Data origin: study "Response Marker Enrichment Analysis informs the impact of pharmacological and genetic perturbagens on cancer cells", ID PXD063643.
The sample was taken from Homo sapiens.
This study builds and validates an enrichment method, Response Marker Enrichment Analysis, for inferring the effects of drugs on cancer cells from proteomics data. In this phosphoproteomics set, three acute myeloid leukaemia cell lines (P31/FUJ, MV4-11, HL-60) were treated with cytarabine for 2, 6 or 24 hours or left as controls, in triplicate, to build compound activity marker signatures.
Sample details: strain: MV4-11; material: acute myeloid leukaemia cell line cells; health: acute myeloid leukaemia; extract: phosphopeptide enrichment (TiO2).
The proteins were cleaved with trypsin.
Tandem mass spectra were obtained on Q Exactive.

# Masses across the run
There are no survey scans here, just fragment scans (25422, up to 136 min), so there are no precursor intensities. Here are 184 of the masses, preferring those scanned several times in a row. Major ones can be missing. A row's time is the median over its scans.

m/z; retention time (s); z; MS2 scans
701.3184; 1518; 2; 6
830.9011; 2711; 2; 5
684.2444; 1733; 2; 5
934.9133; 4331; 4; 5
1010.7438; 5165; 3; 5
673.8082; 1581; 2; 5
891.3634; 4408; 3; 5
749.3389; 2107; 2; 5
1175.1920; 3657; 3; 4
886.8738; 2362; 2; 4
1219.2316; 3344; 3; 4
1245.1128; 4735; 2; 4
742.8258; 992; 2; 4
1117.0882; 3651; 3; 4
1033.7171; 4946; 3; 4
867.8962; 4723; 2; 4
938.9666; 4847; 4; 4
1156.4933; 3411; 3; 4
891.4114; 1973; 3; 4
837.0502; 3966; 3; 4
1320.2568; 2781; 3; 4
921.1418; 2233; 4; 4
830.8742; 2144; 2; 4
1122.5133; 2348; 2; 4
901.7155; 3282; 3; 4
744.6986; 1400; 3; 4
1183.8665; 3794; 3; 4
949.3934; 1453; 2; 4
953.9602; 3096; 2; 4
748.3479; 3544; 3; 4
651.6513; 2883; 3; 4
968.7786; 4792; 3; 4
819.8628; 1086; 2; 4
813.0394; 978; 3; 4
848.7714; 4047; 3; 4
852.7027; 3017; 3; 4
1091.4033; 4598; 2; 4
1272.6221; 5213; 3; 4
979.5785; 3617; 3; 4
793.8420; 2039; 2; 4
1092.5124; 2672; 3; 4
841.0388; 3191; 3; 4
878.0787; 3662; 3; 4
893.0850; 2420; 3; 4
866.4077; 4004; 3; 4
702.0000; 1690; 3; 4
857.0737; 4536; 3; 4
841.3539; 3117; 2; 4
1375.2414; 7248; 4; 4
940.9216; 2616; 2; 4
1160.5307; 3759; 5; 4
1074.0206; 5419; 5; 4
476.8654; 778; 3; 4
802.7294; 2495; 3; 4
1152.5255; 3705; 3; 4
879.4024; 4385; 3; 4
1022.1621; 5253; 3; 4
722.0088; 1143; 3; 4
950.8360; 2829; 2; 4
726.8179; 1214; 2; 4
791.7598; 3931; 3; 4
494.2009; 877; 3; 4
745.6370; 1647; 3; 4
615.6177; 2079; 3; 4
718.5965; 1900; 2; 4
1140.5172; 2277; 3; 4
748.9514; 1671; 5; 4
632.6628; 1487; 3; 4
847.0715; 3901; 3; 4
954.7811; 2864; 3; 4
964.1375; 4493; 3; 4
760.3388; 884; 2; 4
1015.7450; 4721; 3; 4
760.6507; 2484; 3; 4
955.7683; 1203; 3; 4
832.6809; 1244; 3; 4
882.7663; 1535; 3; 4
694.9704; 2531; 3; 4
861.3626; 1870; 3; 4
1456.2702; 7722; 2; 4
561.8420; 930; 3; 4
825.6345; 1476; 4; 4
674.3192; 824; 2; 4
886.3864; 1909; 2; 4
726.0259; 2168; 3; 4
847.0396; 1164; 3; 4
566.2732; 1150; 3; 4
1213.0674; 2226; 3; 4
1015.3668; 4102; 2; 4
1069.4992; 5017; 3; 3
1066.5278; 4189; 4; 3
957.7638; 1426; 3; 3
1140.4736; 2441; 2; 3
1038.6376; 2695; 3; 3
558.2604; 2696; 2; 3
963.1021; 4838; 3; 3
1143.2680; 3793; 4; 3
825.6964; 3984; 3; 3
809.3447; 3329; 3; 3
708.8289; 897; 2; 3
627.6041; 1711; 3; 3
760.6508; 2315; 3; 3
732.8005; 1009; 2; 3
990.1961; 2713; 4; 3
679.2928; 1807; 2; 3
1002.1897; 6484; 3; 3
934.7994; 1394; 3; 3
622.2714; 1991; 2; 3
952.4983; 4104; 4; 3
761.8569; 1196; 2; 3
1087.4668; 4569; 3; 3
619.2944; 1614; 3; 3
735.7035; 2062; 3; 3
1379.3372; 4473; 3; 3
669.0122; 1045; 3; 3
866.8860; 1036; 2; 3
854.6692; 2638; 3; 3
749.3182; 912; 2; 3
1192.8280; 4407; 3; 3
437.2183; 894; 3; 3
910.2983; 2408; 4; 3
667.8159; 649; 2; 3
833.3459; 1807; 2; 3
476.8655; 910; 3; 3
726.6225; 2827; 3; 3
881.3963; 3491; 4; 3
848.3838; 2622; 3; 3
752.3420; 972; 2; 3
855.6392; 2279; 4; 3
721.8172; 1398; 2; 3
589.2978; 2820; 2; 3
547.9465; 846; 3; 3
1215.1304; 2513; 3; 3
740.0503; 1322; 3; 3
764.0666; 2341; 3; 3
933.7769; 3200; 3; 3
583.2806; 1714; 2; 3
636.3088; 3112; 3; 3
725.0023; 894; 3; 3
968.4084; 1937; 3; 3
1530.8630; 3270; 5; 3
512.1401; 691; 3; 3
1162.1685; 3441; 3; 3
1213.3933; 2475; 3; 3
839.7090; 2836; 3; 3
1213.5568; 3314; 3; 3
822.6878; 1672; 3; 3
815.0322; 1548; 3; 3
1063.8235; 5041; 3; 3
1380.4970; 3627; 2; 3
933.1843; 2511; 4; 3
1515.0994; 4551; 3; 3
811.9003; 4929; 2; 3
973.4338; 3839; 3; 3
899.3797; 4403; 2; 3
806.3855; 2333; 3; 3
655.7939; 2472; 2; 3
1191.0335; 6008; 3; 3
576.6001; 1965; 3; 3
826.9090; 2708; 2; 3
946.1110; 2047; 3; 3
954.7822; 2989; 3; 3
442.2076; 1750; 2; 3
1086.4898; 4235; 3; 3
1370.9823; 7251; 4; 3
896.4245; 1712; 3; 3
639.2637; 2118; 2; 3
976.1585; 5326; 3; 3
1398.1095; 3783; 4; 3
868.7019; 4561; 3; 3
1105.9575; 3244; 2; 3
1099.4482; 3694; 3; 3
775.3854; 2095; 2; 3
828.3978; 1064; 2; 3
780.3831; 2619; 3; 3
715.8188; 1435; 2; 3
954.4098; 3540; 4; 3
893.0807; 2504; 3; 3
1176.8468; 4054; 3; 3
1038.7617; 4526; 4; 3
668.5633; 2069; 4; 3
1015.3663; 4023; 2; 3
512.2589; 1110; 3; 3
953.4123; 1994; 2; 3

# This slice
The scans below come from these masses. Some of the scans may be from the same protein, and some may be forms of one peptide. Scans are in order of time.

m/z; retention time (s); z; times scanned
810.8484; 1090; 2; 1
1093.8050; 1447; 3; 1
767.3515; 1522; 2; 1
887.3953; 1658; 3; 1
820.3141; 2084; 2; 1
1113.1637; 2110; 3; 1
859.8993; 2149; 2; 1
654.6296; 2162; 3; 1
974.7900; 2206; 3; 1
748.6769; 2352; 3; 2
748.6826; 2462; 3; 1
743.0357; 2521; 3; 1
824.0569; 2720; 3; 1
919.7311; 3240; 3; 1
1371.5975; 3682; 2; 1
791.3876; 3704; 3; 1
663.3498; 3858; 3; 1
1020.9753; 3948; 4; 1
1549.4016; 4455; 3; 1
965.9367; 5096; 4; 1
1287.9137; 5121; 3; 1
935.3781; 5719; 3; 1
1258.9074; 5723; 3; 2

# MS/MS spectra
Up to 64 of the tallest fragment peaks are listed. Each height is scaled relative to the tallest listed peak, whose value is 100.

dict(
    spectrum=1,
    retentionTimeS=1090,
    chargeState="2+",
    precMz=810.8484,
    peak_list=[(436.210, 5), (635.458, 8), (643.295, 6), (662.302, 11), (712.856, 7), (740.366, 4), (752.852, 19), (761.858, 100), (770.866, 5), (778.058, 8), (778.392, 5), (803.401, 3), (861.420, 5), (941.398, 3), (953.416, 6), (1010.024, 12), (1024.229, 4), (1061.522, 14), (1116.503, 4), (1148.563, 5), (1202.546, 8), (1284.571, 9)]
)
Proposed sequence: ASS[+79.9663]RVSGSFPEDSSK, probability 30%; alternatively AS[+79.9663]SRVSGSFPEDSSK, probability 30%; alternatively ASSRVS[+79.9663]GSFPEDSSK, probability 25%; alternatively ASSRVSGS[+79.9663]FPEDSSK, probability 5%
These differ only in where the modification sits.
Source protein: Syntaxin-7 (STX7, O15400)
Peak labels, taking the likeliest candidate: precursor-98^2+ = 761.858, y6 = 662.302, b12-98 = 1202.546, y9 = 953.416, b9-98 = 861.420, y4 = 436.210, b9-18 = 941.398

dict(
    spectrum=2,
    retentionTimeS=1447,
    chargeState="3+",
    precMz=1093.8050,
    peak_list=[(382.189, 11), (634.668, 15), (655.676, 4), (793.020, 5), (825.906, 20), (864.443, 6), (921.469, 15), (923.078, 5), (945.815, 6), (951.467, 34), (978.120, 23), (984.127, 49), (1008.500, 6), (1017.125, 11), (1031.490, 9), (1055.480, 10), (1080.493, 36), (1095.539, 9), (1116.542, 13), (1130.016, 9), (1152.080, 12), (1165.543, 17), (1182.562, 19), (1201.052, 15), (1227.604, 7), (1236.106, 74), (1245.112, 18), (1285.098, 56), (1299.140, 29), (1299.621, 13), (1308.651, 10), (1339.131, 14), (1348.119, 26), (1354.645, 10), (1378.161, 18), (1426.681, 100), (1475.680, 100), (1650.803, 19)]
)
Proposed sequence: C[+57.0215]APSAGS[+79.9663]PAAAVGRES[+79.9663]PGAAATSSSGPQAQQHR, probability 85%
Source protein: 7SK snRNA methylphosphate capping enzyme (MEPCE, Q7L2J0)
Peak labels: y31-98^2+ = 1475.680, y26-98^2+ = 1236.106, y26^2+ = 1285.098, y21^2+ = 1080.493, y28-98^2+ = 1348.119, y17^2+ = 825.906, y17 = 1650.803, y11 = 1182.562, y23^2+ = 1165.543, y8 = 921.469, y24^2+ = 1201.052, y23-98^2+ = 1116.542, y24-98^2+ = 1152.080, y13 = 1354.645, y21-98^2+ = 1031.490, y10 = 1095.539, y22^2+ = 1130.016, y7 = 864.443, y9 = 1008.500

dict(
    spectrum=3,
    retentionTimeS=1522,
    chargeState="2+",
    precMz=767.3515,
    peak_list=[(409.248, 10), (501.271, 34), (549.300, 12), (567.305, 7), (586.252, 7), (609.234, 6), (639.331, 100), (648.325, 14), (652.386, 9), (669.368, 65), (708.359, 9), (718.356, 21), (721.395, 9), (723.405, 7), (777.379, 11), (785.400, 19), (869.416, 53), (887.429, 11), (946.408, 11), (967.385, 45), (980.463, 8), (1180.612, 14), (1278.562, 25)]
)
Proposed sequence: GTPPLTPSDS[+79.9663]PQTR, probability 75%; alternatively GTPPLTPS[+79.9663]DSPQTR, probability 15%
These differ only in where the modification sits.
Source protein: Zinc finger CCHC domain-containing protein 8 (ZCCHC8, Q6NZY4)
Peak labels, taking the likeliest candidate: y12-98^2+ = 639.331, y8-98 = 869.416, y8 = 967.385, y4 = 501.271, y11 = 1278.562, precursor-98^2+ = 718.356, y11-98 = 1180.612, b6-18 = 549.300, b6 = 567.305

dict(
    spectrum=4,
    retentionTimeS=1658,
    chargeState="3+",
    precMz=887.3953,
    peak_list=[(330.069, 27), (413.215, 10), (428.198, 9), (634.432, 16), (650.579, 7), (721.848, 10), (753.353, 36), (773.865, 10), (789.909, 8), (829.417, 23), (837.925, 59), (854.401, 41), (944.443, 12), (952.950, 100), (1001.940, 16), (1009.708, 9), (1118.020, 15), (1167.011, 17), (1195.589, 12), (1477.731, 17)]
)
Proposed sequence: SIQGGSQPGGFS[+79.9663]PGQNQVTPQDHEK, probability 90%
Source protein: Cleavage stimulation factor subunit 2 (CSTF2, P33240)
Peak labels: y18-98^2+ = 952.950, y7 = 854.401, y6 = 753.353, y13 = 1477.731, y18^2+ = 1001.940, y10 = 1195.589, y3 = 413.215, y14-98^2+ = 773.865

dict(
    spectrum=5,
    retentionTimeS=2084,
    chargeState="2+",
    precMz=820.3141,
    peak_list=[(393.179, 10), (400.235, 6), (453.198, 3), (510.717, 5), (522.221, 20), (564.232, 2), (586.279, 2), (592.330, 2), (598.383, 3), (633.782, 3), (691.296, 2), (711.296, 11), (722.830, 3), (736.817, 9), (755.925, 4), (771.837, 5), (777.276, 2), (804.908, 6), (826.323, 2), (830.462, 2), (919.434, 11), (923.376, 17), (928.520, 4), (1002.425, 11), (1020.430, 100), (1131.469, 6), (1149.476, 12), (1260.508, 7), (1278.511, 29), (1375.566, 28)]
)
Proposed sequence: S[+79.9663]PPEEPPDFC[+57.0215]C[+57.0215]PK, probability 99%
Source protein: NF-kappa-B essential modulator (IKBKG, Q9Y6K9)
Peak labels: y8 = 1020.430, y10 = 1278.511, y11 = 1375.566, b5-98 = 522.221, y7 = 923.376, y9 = 1149.476, y8-18 = 1002.425, y5 = 711.296, b4-98 = 393.179, y12^2+ = 736.817, y10-18 = 1260.508, y9-18 = 1131.469, y8^2+ = 510.717, int PPEE = 453.198, y6 = 826.323, y4 = 564.232

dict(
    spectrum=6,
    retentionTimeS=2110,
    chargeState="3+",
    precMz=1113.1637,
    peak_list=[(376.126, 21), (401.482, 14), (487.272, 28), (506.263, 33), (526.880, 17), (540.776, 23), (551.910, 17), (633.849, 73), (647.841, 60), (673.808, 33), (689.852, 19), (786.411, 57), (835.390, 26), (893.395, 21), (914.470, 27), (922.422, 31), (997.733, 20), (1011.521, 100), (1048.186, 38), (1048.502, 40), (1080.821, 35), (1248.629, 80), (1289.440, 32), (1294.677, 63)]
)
Proposed sequence: VESGDPSLHPPPS[+79.9663]PGTPSATPAS[+79.9663]PPASATPSQR, probability 25%; alternatively VESGDPSLHPPPSPGT[+79.9663]PSATPAS[+79.9663]PPASATPSQR, probability 15%; alternatively VESGDPSLHPPPSPGTPSAT[+79.9663]PAS[+79.9663]PPASATPSQR, probability 10%; alternatively VESGDPSLHPPPSPGTPS[+79.9663]ATPAS[+79.9663]PPASATPSQR, probability 5%
These differ only in where the modification sits.
Source protein: Taperin (TPRN, Q4KMQ1), if the peptide is right
Peak labels, taking the likeliest candidate: y10 = 1011.521, y13-98 = 1248.629, y10^2+ = 506.263, y13^2+ = 673.808, b9 = 922.422, y9 = 914.470, y11-98^2+ = 540.776

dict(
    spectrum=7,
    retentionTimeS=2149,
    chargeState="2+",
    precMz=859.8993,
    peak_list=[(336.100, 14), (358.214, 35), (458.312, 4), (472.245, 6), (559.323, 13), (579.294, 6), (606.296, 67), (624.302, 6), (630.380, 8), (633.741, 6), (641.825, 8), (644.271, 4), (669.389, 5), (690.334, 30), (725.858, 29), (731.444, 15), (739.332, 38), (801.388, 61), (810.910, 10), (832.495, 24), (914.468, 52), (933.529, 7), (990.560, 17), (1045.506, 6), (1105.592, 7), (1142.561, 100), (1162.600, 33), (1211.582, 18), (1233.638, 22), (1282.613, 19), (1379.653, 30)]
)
Proposed sequence: GIAPAS[+79.9663]PMLGNASNPNK, probability 99%
Source protein: MAP/microtubule affinity-regulating kinase 3 (MARK3, P27448)
Peak labels: y11 = 1142.561, y12-98^2+ = 606.296, y8 = 801.388, y9 = 914.468, y14^2+ = 739.332, y3 = 358.214, y14-98^2+ = 690.334, y14-98 = 1379.653, y15-98^2+ = 725.858, y13-98 = 1282.613, y12-98 = 1211.582, precursor-98^2+ = 810.910, y13-98^2+ = 641.825, y10 = 1045.506, y4 = 472.245

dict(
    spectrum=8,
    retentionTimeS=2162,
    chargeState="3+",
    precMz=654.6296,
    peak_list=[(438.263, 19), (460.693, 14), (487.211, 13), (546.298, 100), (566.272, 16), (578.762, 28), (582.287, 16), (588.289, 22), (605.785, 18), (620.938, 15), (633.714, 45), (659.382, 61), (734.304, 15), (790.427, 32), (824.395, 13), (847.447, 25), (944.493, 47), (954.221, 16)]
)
Proposed sequence: T[+79.9663]PQC[+57.0215]QHVSPGMLGSINR, probability 50%; alternatively TPQC[+57.0215]QHVS[+79.9663]PGMLGSINR, probability 40%
These differ only in where the modification sits.
Source protein: Mis18-binding protein 1 (MIS18BP1, Q6P0N0)
Peak labels, taking the likeliest candidate: y5 = 546.298, y6 = 659.382, y9 = 944.493, y7 = 790.427, y8 = 847.447, b6-98 = 734.304

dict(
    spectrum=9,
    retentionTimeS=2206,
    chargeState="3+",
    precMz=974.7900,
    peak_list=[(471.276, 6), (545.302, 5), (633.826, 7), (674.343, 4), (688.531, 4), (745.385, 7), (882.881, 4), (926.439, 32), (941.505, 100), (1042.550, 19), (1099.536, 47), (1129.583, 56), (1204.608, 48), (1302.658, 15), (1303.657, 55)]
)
Proposed sequence: M[+15.9949]APTPIPTRS[+79.9663]PSDSSTASTPVAEQIER, probability 45%; alternatively M[+15.9949]APTPIPTRSPSDS[+79.9663]STASTPVAEQIER, probability 10%; alternatively M[+15.9949]APTPIPTRSPS[+79.9663]DSSTASTPVAEQIER, probability 10%; alternatively M[+15.9949]APTPIPTRSPSDSS[+79.9663]TASTPVAEQIER, probability 10%
These differ only in where the modification sits.
Source protein: Drebrin (DBN1, Q16643), if the peptide is right
Peak labels, taking the likeliest candidate: y8 = 941.505, y10 = 1129.583, y25-98^2+ = 1303.657, y23-98^2+ = 1204.608, y21-98^2+ = 1099.536, y9 = 1042.550, y6 = 745.385, y4 = 545.302, y5 = 674.343

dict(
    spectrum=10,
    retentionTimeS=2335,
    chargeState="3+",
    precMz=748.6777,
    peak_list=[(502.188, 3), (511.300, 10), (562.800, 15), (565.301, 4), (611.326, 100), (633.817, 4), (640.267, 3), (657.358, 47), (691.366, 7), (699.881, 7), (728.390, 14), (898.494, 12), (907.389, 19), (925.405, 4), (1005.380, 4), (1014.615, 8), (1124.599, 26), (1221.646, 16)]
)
Proposed sequence: SQGGGDGVS[+79.9663]PTPPEGLAPGVEAGK, probability 70%; alternatively S[+79.9663]QGGGDGVSPTPPEGLAPGVEAGK, probability 10%; alternatively SQGGGDGVSPT[+79.9663]PPEGLAPGVEAGK, probability 5%
These differ only in where the modification sits.
Source protein: Active breakpoint cluster region-related protein (ABR, Q12979)
Peak labels, taking the likeliest candidate: y13^2+ = 611.326, y7 = 657.358, y12 = 1124.599, y13 = 1221.646, y12^2+ = 562.800, y8 = 728.390, y10 = 898.494, b11-98 = 925.405, int PPEGLA = 565.301, b6 = 502.188, b8-18 = 640.267

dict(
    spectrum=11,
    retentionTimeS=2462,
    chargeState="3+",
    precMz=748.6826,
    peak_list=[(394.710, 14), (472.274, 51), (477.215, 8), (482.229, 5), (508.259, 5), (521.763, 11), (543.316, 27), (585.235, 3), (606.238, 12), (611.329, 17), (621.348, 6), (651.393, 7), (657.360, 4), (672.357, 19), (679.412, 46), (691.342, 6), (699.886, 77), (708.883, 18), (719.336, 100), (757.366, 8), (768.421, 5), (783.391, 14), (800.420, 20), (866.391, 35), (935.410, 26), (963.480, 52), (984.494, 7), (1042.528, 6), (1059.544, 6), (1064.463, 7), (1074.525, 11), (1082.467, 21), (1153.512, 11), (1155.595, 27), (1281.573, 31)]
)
Proposed sequence: RAS[+79.9663]PNLFSEAQYQEAPVEK, probability 99%
Source protein: Centrosomal P4.1-associated protein (CPAP, Q9HC77)
Peak labels: b6 = 719.336, y8 = 963.480, y4 = 472.274, b7 = 866.391, b11 = 1281.573, y5 = 543.316, b16^2+ = 935.410, b9 = 1082.467, y7 = 800.420, y6 = 672.357, y7-17 = 783.391, b5 = 606.238, b10 = 1153.512, y9-17 = 1074.525, b8^2+ = 477.215, b9-18 = 1064.463, b9-98 = 984.494, b6-98 = 621.348, b7-98 = 768.421, b5-98 = 508.259

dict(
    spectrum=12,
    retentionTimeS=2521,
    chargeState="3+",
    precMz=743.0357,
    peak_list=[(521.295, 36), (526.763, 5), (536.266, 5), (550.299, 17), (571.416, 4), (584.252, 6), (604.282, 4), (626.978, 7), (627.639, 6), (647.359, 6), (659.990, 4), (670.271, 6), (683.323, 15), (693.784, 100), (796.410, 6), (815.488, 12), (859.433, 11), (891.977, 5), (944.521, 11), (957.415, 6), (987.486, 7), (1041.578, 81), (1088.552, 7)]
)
Proposed sequence: KPSAPS[+79.9663]PPDQTPEEDLVIVK, probability 75%; alternatively KPS[+79.9663]APSPPDQTPEEDLVIVK, probability 15%
These differ only in where the modification sits.
Source protein: Zinc finger protein with KRAB and SCAN domains 8 (ZKSCAN8, Q15776)
Peak labels, taking the likeliest candidate: y9 = 1041.578, y9^2+ = 521.295, b6-98 = 550.299, int PEEDLV = 683.323, y7 = 815.488, y8 = 944.521, b9-98 = 859.433, b10-98 = 987.486, b9 = 957.415, b7-98 = 647.359, int PEEDL = 584.252, y5 = 571.416

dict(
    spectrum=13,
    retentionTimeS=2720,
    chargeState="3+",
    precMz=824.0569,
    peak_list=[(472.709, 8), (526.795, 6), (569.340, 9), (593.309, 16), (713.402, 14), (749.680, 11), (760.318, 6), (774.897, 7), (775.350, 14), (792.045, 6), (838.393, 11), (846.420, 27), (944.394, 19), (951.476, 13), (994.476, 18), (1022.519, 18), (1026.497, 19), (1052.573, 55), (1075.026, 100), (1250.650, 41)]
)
Proposed sequence: KSTGSVDYLALDFQPSS[+79.9663]PSPHR picked at isotope +1, probability 70%; alternatively KSTGSVDYLALDFQPSSPS[+79.9663]PHR picked at isotope +1, probability 10%
These differ only in where the modification sits.
Source protein: GRB2-associated-binding protein 2 (GAB2, Q9UQC2)
Peak labels, taking the likeliest candidate: b12 = 1250.650, y8-98 = 846.420, y8 = 944.394, b10 = 1022.519, y5 = 593.309, b9 = 951.476, b8 = 838.393, y8^2+ = 472.709, y6 = 760.318

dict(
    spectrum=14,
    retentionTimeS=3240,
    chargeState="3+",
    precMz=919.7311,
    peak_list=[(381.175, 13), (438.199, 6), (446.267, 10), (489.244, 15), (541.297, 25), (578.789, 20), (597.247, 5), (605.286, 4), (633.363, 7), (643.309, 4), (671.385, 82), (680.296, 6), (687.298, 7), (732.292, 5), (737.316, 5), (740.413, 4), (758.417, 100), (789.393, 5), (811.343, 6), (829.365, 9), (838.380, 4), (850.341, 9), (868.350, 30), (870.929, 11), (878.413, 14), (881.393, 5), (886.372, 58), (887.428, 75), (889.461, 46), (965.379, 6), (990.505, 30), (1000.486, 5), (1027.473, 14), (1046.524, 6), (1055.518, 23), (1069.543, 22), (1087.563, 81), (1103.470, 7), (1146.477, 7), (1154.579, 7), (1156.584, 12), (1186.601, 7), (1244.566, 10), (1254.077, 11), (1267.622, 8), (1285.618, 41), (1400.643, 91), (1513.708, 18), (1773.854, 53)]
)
Proposed sequence: GPPEGSETMPYIDES[+79.9663]PTMSPQLSAR, probability 99%
Source protein: Active breakpoint cluster region-related protein (ABR, Q12979)
Peak labels: y7 = 758.417, y13-98 = 1400.643, y6 = 671.385, y10 = 1087.563, y16-98^2+ = 887.428, b9 = 886.372, y16-98 = 1773.854, y8 = 889.461, y12-98 = 1285.618, b9-18 = 868.350, y9 = 990.505, y10-18 = 1069.543, y11-98^2+ = 578.789, y14-98 = 1513.708, b4 = 381.175, y11-98 = 1156.584, y4 = 446.267, b11 = 1146.477, b5 = 438.199, b8-18 = 737.316, y7-18 = 740.413, y12-98^2+ = 643.309

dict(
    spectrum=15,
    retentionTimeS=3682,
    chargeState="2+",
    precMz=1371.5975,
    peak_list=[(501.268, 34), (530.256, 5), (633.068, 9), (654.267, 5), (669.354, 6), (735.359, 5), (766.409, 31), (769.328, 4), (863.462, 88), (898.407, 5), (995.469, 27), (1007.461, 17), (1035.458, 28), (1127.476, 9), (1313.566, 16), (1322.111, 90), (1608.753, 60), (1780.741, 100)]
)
Proposed sequence: FDIYDPFHPTDEAYS[+79.9663]PPPAPEQK picked at isotope +1, probability 80%; alternatively FDIYDPFHPT[+79.9663]DEAYSPPPAPEQK picked at isotope +1, probability 10%
These differ only in where the modification sits.
Source protein: Splicing factor, arginine/serine-rich 19 (SCAF1, Q9H7N4)
Peak labels, taking the likeliest candidate: b15-98 = 1780.741, precursor-98^2+ = 1322.111, y8 = 863.462, y15-98 = 1608.753, y4 = 501.268, y7 = 766.409, b8 = 1035.458, y18-98^2+ = 995.469, a8 = 1007.461, y6 = 669.354, b7 = 898.407

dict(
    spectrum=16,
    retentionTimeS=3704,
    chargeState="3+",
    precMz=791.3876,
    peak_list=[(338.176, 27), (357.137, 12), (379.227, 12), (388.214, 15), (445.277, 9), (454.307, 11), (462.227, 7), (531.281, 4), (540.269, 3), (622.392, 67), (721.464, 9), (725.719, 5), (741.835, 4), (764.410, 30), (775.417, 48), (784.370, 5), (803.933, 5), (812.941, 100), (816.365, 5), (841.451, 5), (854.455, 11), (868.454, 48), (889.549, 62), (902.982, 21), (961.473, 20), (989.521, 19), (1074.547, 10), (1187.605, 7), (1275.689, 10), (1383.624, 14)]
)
Proposed sequence: DSGPLPT[+79.9663]PPGVSLLGEPPKDYR, probability 90%
Source protein: Isoform 2 of Ribonucleoprotein PTB-binding 1 (RAVER1, Q8IY67-2)
Peak labels: y15^2+ = 812.941, y6 = 775.417, y14^2+ = 764.410, y2 = 338.176, y17-98^2+ = 902.982, y8 = 961.473, y6^2+ = 388.214, b4 = 357.137, y16-98^2+ = 854.455, y9 = 1074.547, y15-18^2+ = 803.933

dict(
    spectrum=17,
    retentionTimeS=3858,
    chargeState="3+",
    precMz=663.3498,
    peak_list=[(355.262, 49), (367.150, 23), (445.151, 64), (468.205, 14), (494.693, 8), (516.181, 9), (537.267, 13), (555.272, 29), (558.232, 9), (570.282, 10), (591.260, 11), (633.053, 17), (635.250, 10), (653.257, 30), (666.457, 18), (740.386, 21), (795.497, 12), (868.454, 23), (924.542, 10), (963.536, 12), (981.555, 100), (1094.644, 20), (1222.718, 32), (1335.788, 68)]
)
Proposed sequence: unidentified

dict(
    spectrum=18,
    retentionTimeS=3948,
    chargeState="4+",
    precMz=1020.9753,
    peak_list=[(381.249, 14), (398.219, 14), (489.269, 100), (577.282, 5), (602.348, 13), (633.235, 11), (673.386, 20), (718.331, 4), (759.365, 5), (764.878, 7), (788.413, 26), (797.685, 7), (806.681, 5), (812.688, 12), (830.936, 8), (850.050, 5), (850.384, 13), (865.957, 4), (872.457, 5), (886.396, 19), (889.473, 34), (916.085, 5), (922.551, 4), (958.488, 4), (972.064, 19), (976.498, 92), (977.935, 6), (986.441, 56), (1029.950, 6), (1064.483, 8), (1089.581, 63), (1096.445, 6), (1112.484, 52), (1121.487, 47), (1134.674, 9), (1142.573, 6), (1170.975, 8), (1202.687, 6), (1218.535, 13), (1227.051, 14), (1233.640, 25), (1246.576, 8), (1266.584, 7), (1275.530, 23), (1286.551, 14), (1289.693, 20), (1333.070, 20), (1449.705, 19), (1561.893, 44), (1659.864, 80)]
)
Proposed sequence: FHINWEDNTEKLEDAESS[+79.9663]NPNLQSLLSTDALPSASK, probability 55%; alternatively FHINWEDNTEKLEDAES[+79.9663]SNPNLQSLLSTDALPSASK, probability 30%
These differ only in where the modification sits.
Source protein: Histone chaperone ASF1A (ASF1A, Q9Y294)
Peak labels, taking the likeliest candidate: y5 = 489.269, y10 = 976.498, y11 = 1089.581, b16^2+ = 986.441, b19-98^2+ = 1121.487, y9 = 889.473, y8 = 788.413, y7 = 673.386, y13 = 1289.693, b14^2+ = 886.396, b10 = 1286.551, b3 = 398.219, b21-98^2+ = 1227.051, y6 = 602.348, b18-98^2+ = 1064.483, b17^2+ = 1029.950, b16-17^2+ = 977.935, y12 = 1202.687, y10-18 = 958.488

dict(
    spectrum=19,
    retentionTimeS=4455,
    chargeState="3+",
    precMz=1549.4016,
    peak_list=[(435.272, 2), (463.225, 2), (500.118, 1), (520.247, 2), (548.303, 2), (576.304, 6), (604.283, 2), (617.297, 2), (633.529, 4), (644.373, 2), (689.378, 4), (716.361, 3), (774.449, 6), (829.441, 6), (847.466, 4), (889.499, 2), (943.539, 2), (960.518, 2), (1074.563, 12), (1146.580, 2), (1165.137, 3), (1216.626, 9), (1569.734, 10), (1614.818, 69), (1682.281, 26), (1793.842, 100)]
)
Proposed sequence: ALC[+57.0215]TAHEKFC[+57.0215]FWPDSPSPDRFGMLPLDEPAILVS[+79.9663]EFLDR picked at isotope +2, probability 45%; alternatively YLQELLSS[+79.9663]APDGSTPPASRGLPGTGPC[+57.0215]PAPPATPRPDRPGDGEAR, probability 5%; alternatively ALC[+57.0215]TAHEKFC[+57.0215]FWPDS[+79.9663]PSPDRFGMLPLDEPAILVSEFLDR picked at isotope +2, probability 5%; alternatively ALC[+57.0215]TAHEKFC[+57.0215]FWPDSPS[+79.9663]PDRFGMLPLDEPAILVSEFLDR picked at isotope +2, probability 5%
Source protein: Zinc finger C3HC-type protein 1 (ZC3HC1, Q86WB0), if the peptide is right
Peak labels, taking the likeliest candidate: y15 = 1793.842, y8-98 = 960.518

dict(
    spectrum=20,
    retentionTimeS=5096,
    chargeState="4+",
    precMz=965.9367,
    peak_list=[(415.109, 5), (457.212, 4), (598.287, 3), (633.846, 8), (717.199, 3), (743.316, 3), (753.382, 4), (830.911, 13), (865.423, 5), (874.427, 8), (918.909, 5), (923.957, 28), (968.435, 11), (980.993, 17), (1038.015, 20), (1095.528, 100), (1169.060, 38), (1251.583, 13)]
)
Proposed sequence: NRPEERPTFEYIQSVLDDFYTATESQY[+79.9663]QQQP picked at isotope +1, probability 20%; alternatively NRPEERPTFEYIQSVLDDFYTATES[+79.9663]QYQQQP picked at isotope +1, probability 15%; alternatively NRPEERPTFEYIQSVLDDFYTAT[+79.9663]ESQYQQQP picked at isotope +1, probability 10%; alternatively NRPEERPTFEYIQSVLDDFYT[+79.9663]ATESQYQQQP picked at isotope +1, probability 10%
These differ only in where the modification sits.
Source protein: Tyrosine-protein kinase HCK (HCK, P08631), if the peptide is right
Peak labels, taking the likeliest candidate: b18^2+ = 1095.528, b19^2+ = 1169.060, b15^2+ = 923.957, b17^2+ = 1038.015, b13^2+ = 830.911, b14^2+ = 874.427, b14-18^2+ = 865.423

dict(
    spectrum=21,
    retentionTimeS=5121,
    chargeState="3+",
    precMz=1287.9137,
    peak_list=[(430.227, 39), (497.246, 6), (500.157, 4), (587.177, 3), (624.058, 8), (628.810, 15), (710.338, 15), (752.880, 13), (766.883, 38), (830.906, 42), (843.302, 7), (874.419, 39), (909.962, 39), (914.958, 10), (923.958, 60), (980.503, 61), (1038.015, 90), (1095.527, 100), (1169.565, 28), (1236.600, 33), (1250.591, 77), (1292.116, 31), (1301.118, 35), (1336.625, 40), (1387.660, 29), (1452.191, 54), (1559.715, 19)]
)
Proposed sequence: NRPEERPTFEYIQSVLDDFYTATESQY[+79.9663]QQQP picked at isotope +2, probability 80%
Source protein: Tyrosine-protein kinase HCK (HCK, P08631), if the peptide is right
Peak labels: b18^2+ = 1095.527, b17^2+ = 1038.015, b20^2+ = 1250.591, b8 = 980.503, b15^2+ = 923.958, b13^2+ = 830.906, b22^2+ = 1336.625, b14^2+ = 874.419, b12^2+ = 766.883, b21^2+ = 1301.118, b21-18^2+ = 1292.116, b11^2+ = 710.338, b10^2+ = 628.810, b15-18^2+ = 914.958, b4 = 497.246, int QY[+79.9663]Q = 500.157

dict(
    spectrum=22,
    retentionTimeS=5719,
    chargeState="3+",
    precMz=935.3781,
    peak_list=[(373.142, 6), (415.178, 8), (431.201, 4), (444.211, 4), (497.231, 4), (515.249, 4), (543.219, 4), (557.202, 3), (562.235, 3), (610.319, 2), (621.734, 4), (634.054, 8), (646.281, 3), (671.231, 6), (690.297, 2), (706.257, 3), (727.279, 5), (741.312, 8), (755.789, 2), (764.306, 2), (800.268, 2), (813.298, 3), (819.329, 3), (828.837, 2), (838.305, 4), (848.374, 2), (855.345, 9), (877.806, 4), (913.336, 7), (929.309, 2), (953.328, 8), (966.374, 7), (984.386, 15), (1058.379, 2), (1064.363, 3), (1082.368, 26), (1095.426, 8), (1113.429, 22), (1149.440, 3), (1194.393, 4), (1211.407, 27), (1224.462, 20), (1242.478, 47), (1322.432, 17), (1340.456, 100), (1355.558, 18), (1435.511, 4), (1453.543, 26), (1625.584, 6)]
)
Proposed sequence: ALGGEDS[+79.9663]ENEEELGDEAMMALDQSLA, probability 90%
Source protein: Myb-binding protein 1A (MYBBP1A, Q9BQG0)
Peak labels: b12 = 1340.456, b12-98 = 1242.478, b11 = 1211.407, b13 = 1453.543, b10 = 1082.368, b11-98 = 1113.429, b13-98 = 1355.558, b12-18 = 1322.432, b10-98 = 984.386, b9-98 = 855.345, b8-98 = 741.312, b9 = 953.328, b15 = 1625.584, int LDQS = 444.211, y5-18 = 515.249, b11-17 = 1194.393, b10-18 = 1064.363

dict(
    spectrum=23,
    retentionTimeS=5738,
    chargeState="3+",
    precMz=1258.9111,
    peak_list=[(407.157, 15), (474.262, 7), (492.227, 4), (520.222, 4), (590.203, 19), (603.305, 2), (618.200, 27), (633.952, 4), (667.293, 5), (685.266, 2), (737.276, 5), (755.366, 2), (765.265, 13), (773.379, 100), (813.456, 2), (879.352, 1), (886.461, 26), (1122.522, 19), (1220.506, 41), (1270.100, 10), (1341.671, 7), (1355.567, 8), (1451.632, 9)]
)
Proposed sequence: C[+57.0215]PS[+79.9663]PLFLENVPSIPVEDDESQNNNLLPSDEGLR, probability 50%
Source protein: Interleukin-1 receptor-associated kinase 3 (IRAK3, Q9Y616), if the peptide is right
Peak labels: y7 = 773.379, b10-17 = 1220.506, y8 = 886.461, y12 = 1341.671, y4 = 474.262, y7-18 = 755.366, int PVEDDE = 685.266

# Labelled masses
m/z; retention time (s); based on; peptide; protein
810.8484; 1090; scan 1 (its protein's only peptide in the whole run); ASS[+79.9663]RVSGSFPEDSSK (site uncertain); STX7 (rests on one peptide)
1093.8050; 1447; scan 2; C[+57.0215]APSAGS[+79.9663]PAAAVGRES[+79.9663]PGAAATSSSGPQAQQHR; MEPCE
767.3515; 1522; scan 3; GTPPLTPSDS[+79.9663]PQTR (site uncertain); ZCCHC8
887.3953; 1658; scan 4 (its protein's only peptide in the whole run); SIQGGSQPGGFS[+79.9663]PGQNQVTPQDHEK; CSTF2 (rests on one peptide)
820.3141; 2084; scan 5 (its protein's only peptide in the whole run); S[+79.9663]PPEEPPDFC[+57.0215]C[+57.0215]PK; IKBKG (rests on one peptide)
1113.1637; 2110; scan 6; VESGDPSLHPPPS[+79.9663]PGTPSATPAS[+79.9663]PPASATPSQR (only a guess); TPRN, if the peptide is right
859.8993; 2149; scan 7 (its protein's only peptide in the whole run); GIAPAS[+79.9663]PMLGNASNPNK; MARK3 (rests on one peptide)
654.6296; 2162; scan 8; T[+79.9663]PQC[+57.0215]QHVSPGMLGSINR (site uncertain); MIS18BP1
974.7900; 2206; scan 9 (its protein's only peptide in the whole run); M[+15.9949]APTPIPTRS[+79.9663]PSDSSTASTPVAEQIER (only a guess); DBN1, if the peptide is right (rests on one peptide)
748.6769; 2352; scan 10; SQGGGDGVS[+79.9663]PTPPEGLAPGVEAGK (site uncertain); ABR
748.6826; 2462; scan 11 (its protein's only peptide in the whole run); RAS[+79.9663]PNLFSEAQYQEAPVEK; CPAP (rests on one peptide)
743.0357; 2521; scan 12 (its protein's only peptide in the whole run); KPSAPS[+79.9663]PPDQTPEEDLVIVK (site uncertain); ZKSCAN8 (rests on one peptide)
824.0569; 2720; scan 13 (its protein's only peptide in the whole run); KSTGSVDYLALDFQPSS[+79.9663]PSPHR picked at isotope +1 (site uncertain); GAB2 (rests on one peptide)
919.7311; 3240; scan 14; GPPEGSETMPYIDES[+79.9663]PTMSPQLSAR; ABR
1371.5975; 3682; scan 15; FDIYDPFHPTDEAYS[+79.9663]PPPAPEQK picked at isotope +1 (site uncertain); SCAF1
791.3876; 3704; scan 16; DSGPLPT[+79.9663]PPGVSLLGEPPKDYR; RAVER1
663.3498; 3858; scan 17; unknown; -
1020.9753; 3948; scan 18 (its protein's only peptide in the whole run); FHINWEDNTEKLEDAESS[+79.9663]NPNLQSLLSTDALPSASK (site uncertain); ASF1A (rests on one peptide)
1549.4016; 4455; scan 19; ALC[+57.0215]TAHEKFC[+57.0215]FWPDSPSPDRFGMLPLDEPAILVS[+79.9663]EFLDR picked at isotope +2 (only a guess); ZC3HC1, if the peptide is right
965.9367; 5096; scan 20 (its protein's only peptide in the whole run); NRPEERPTFEYIQSVLDDFYTATESQY[+79.9663]QQQP picked at isotope +1 (only a guess); HCK, if the peptide is right (rests on one peptide)
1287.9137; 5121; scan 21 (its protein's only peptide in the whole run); NRPEERPTFEYIQSVLDDFYTATESQY[+79.9663]QQQP picked at isotope +2 (uncertain); HCK, if the peptide is right (rests on one peptide)
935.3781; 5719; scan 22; ALGGEDS[+79.9663]ENEEELGDEAMMALDQSLA; MYBBP1A
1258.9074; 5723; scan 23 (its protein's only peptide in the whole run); C[+57.0215]PS[+79.9663]PLFLENVPSIPVEDDESQNNNLLPSDEGLR (uncertain); IRAK3, if the peptide is right (rests on one peptide)

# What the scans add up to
- Scans 10 and 14: 2 peptides of Active breakpoint cluster region-related protein (ABR, Q12979). These scans cover residues 39-87 of its 859 residues.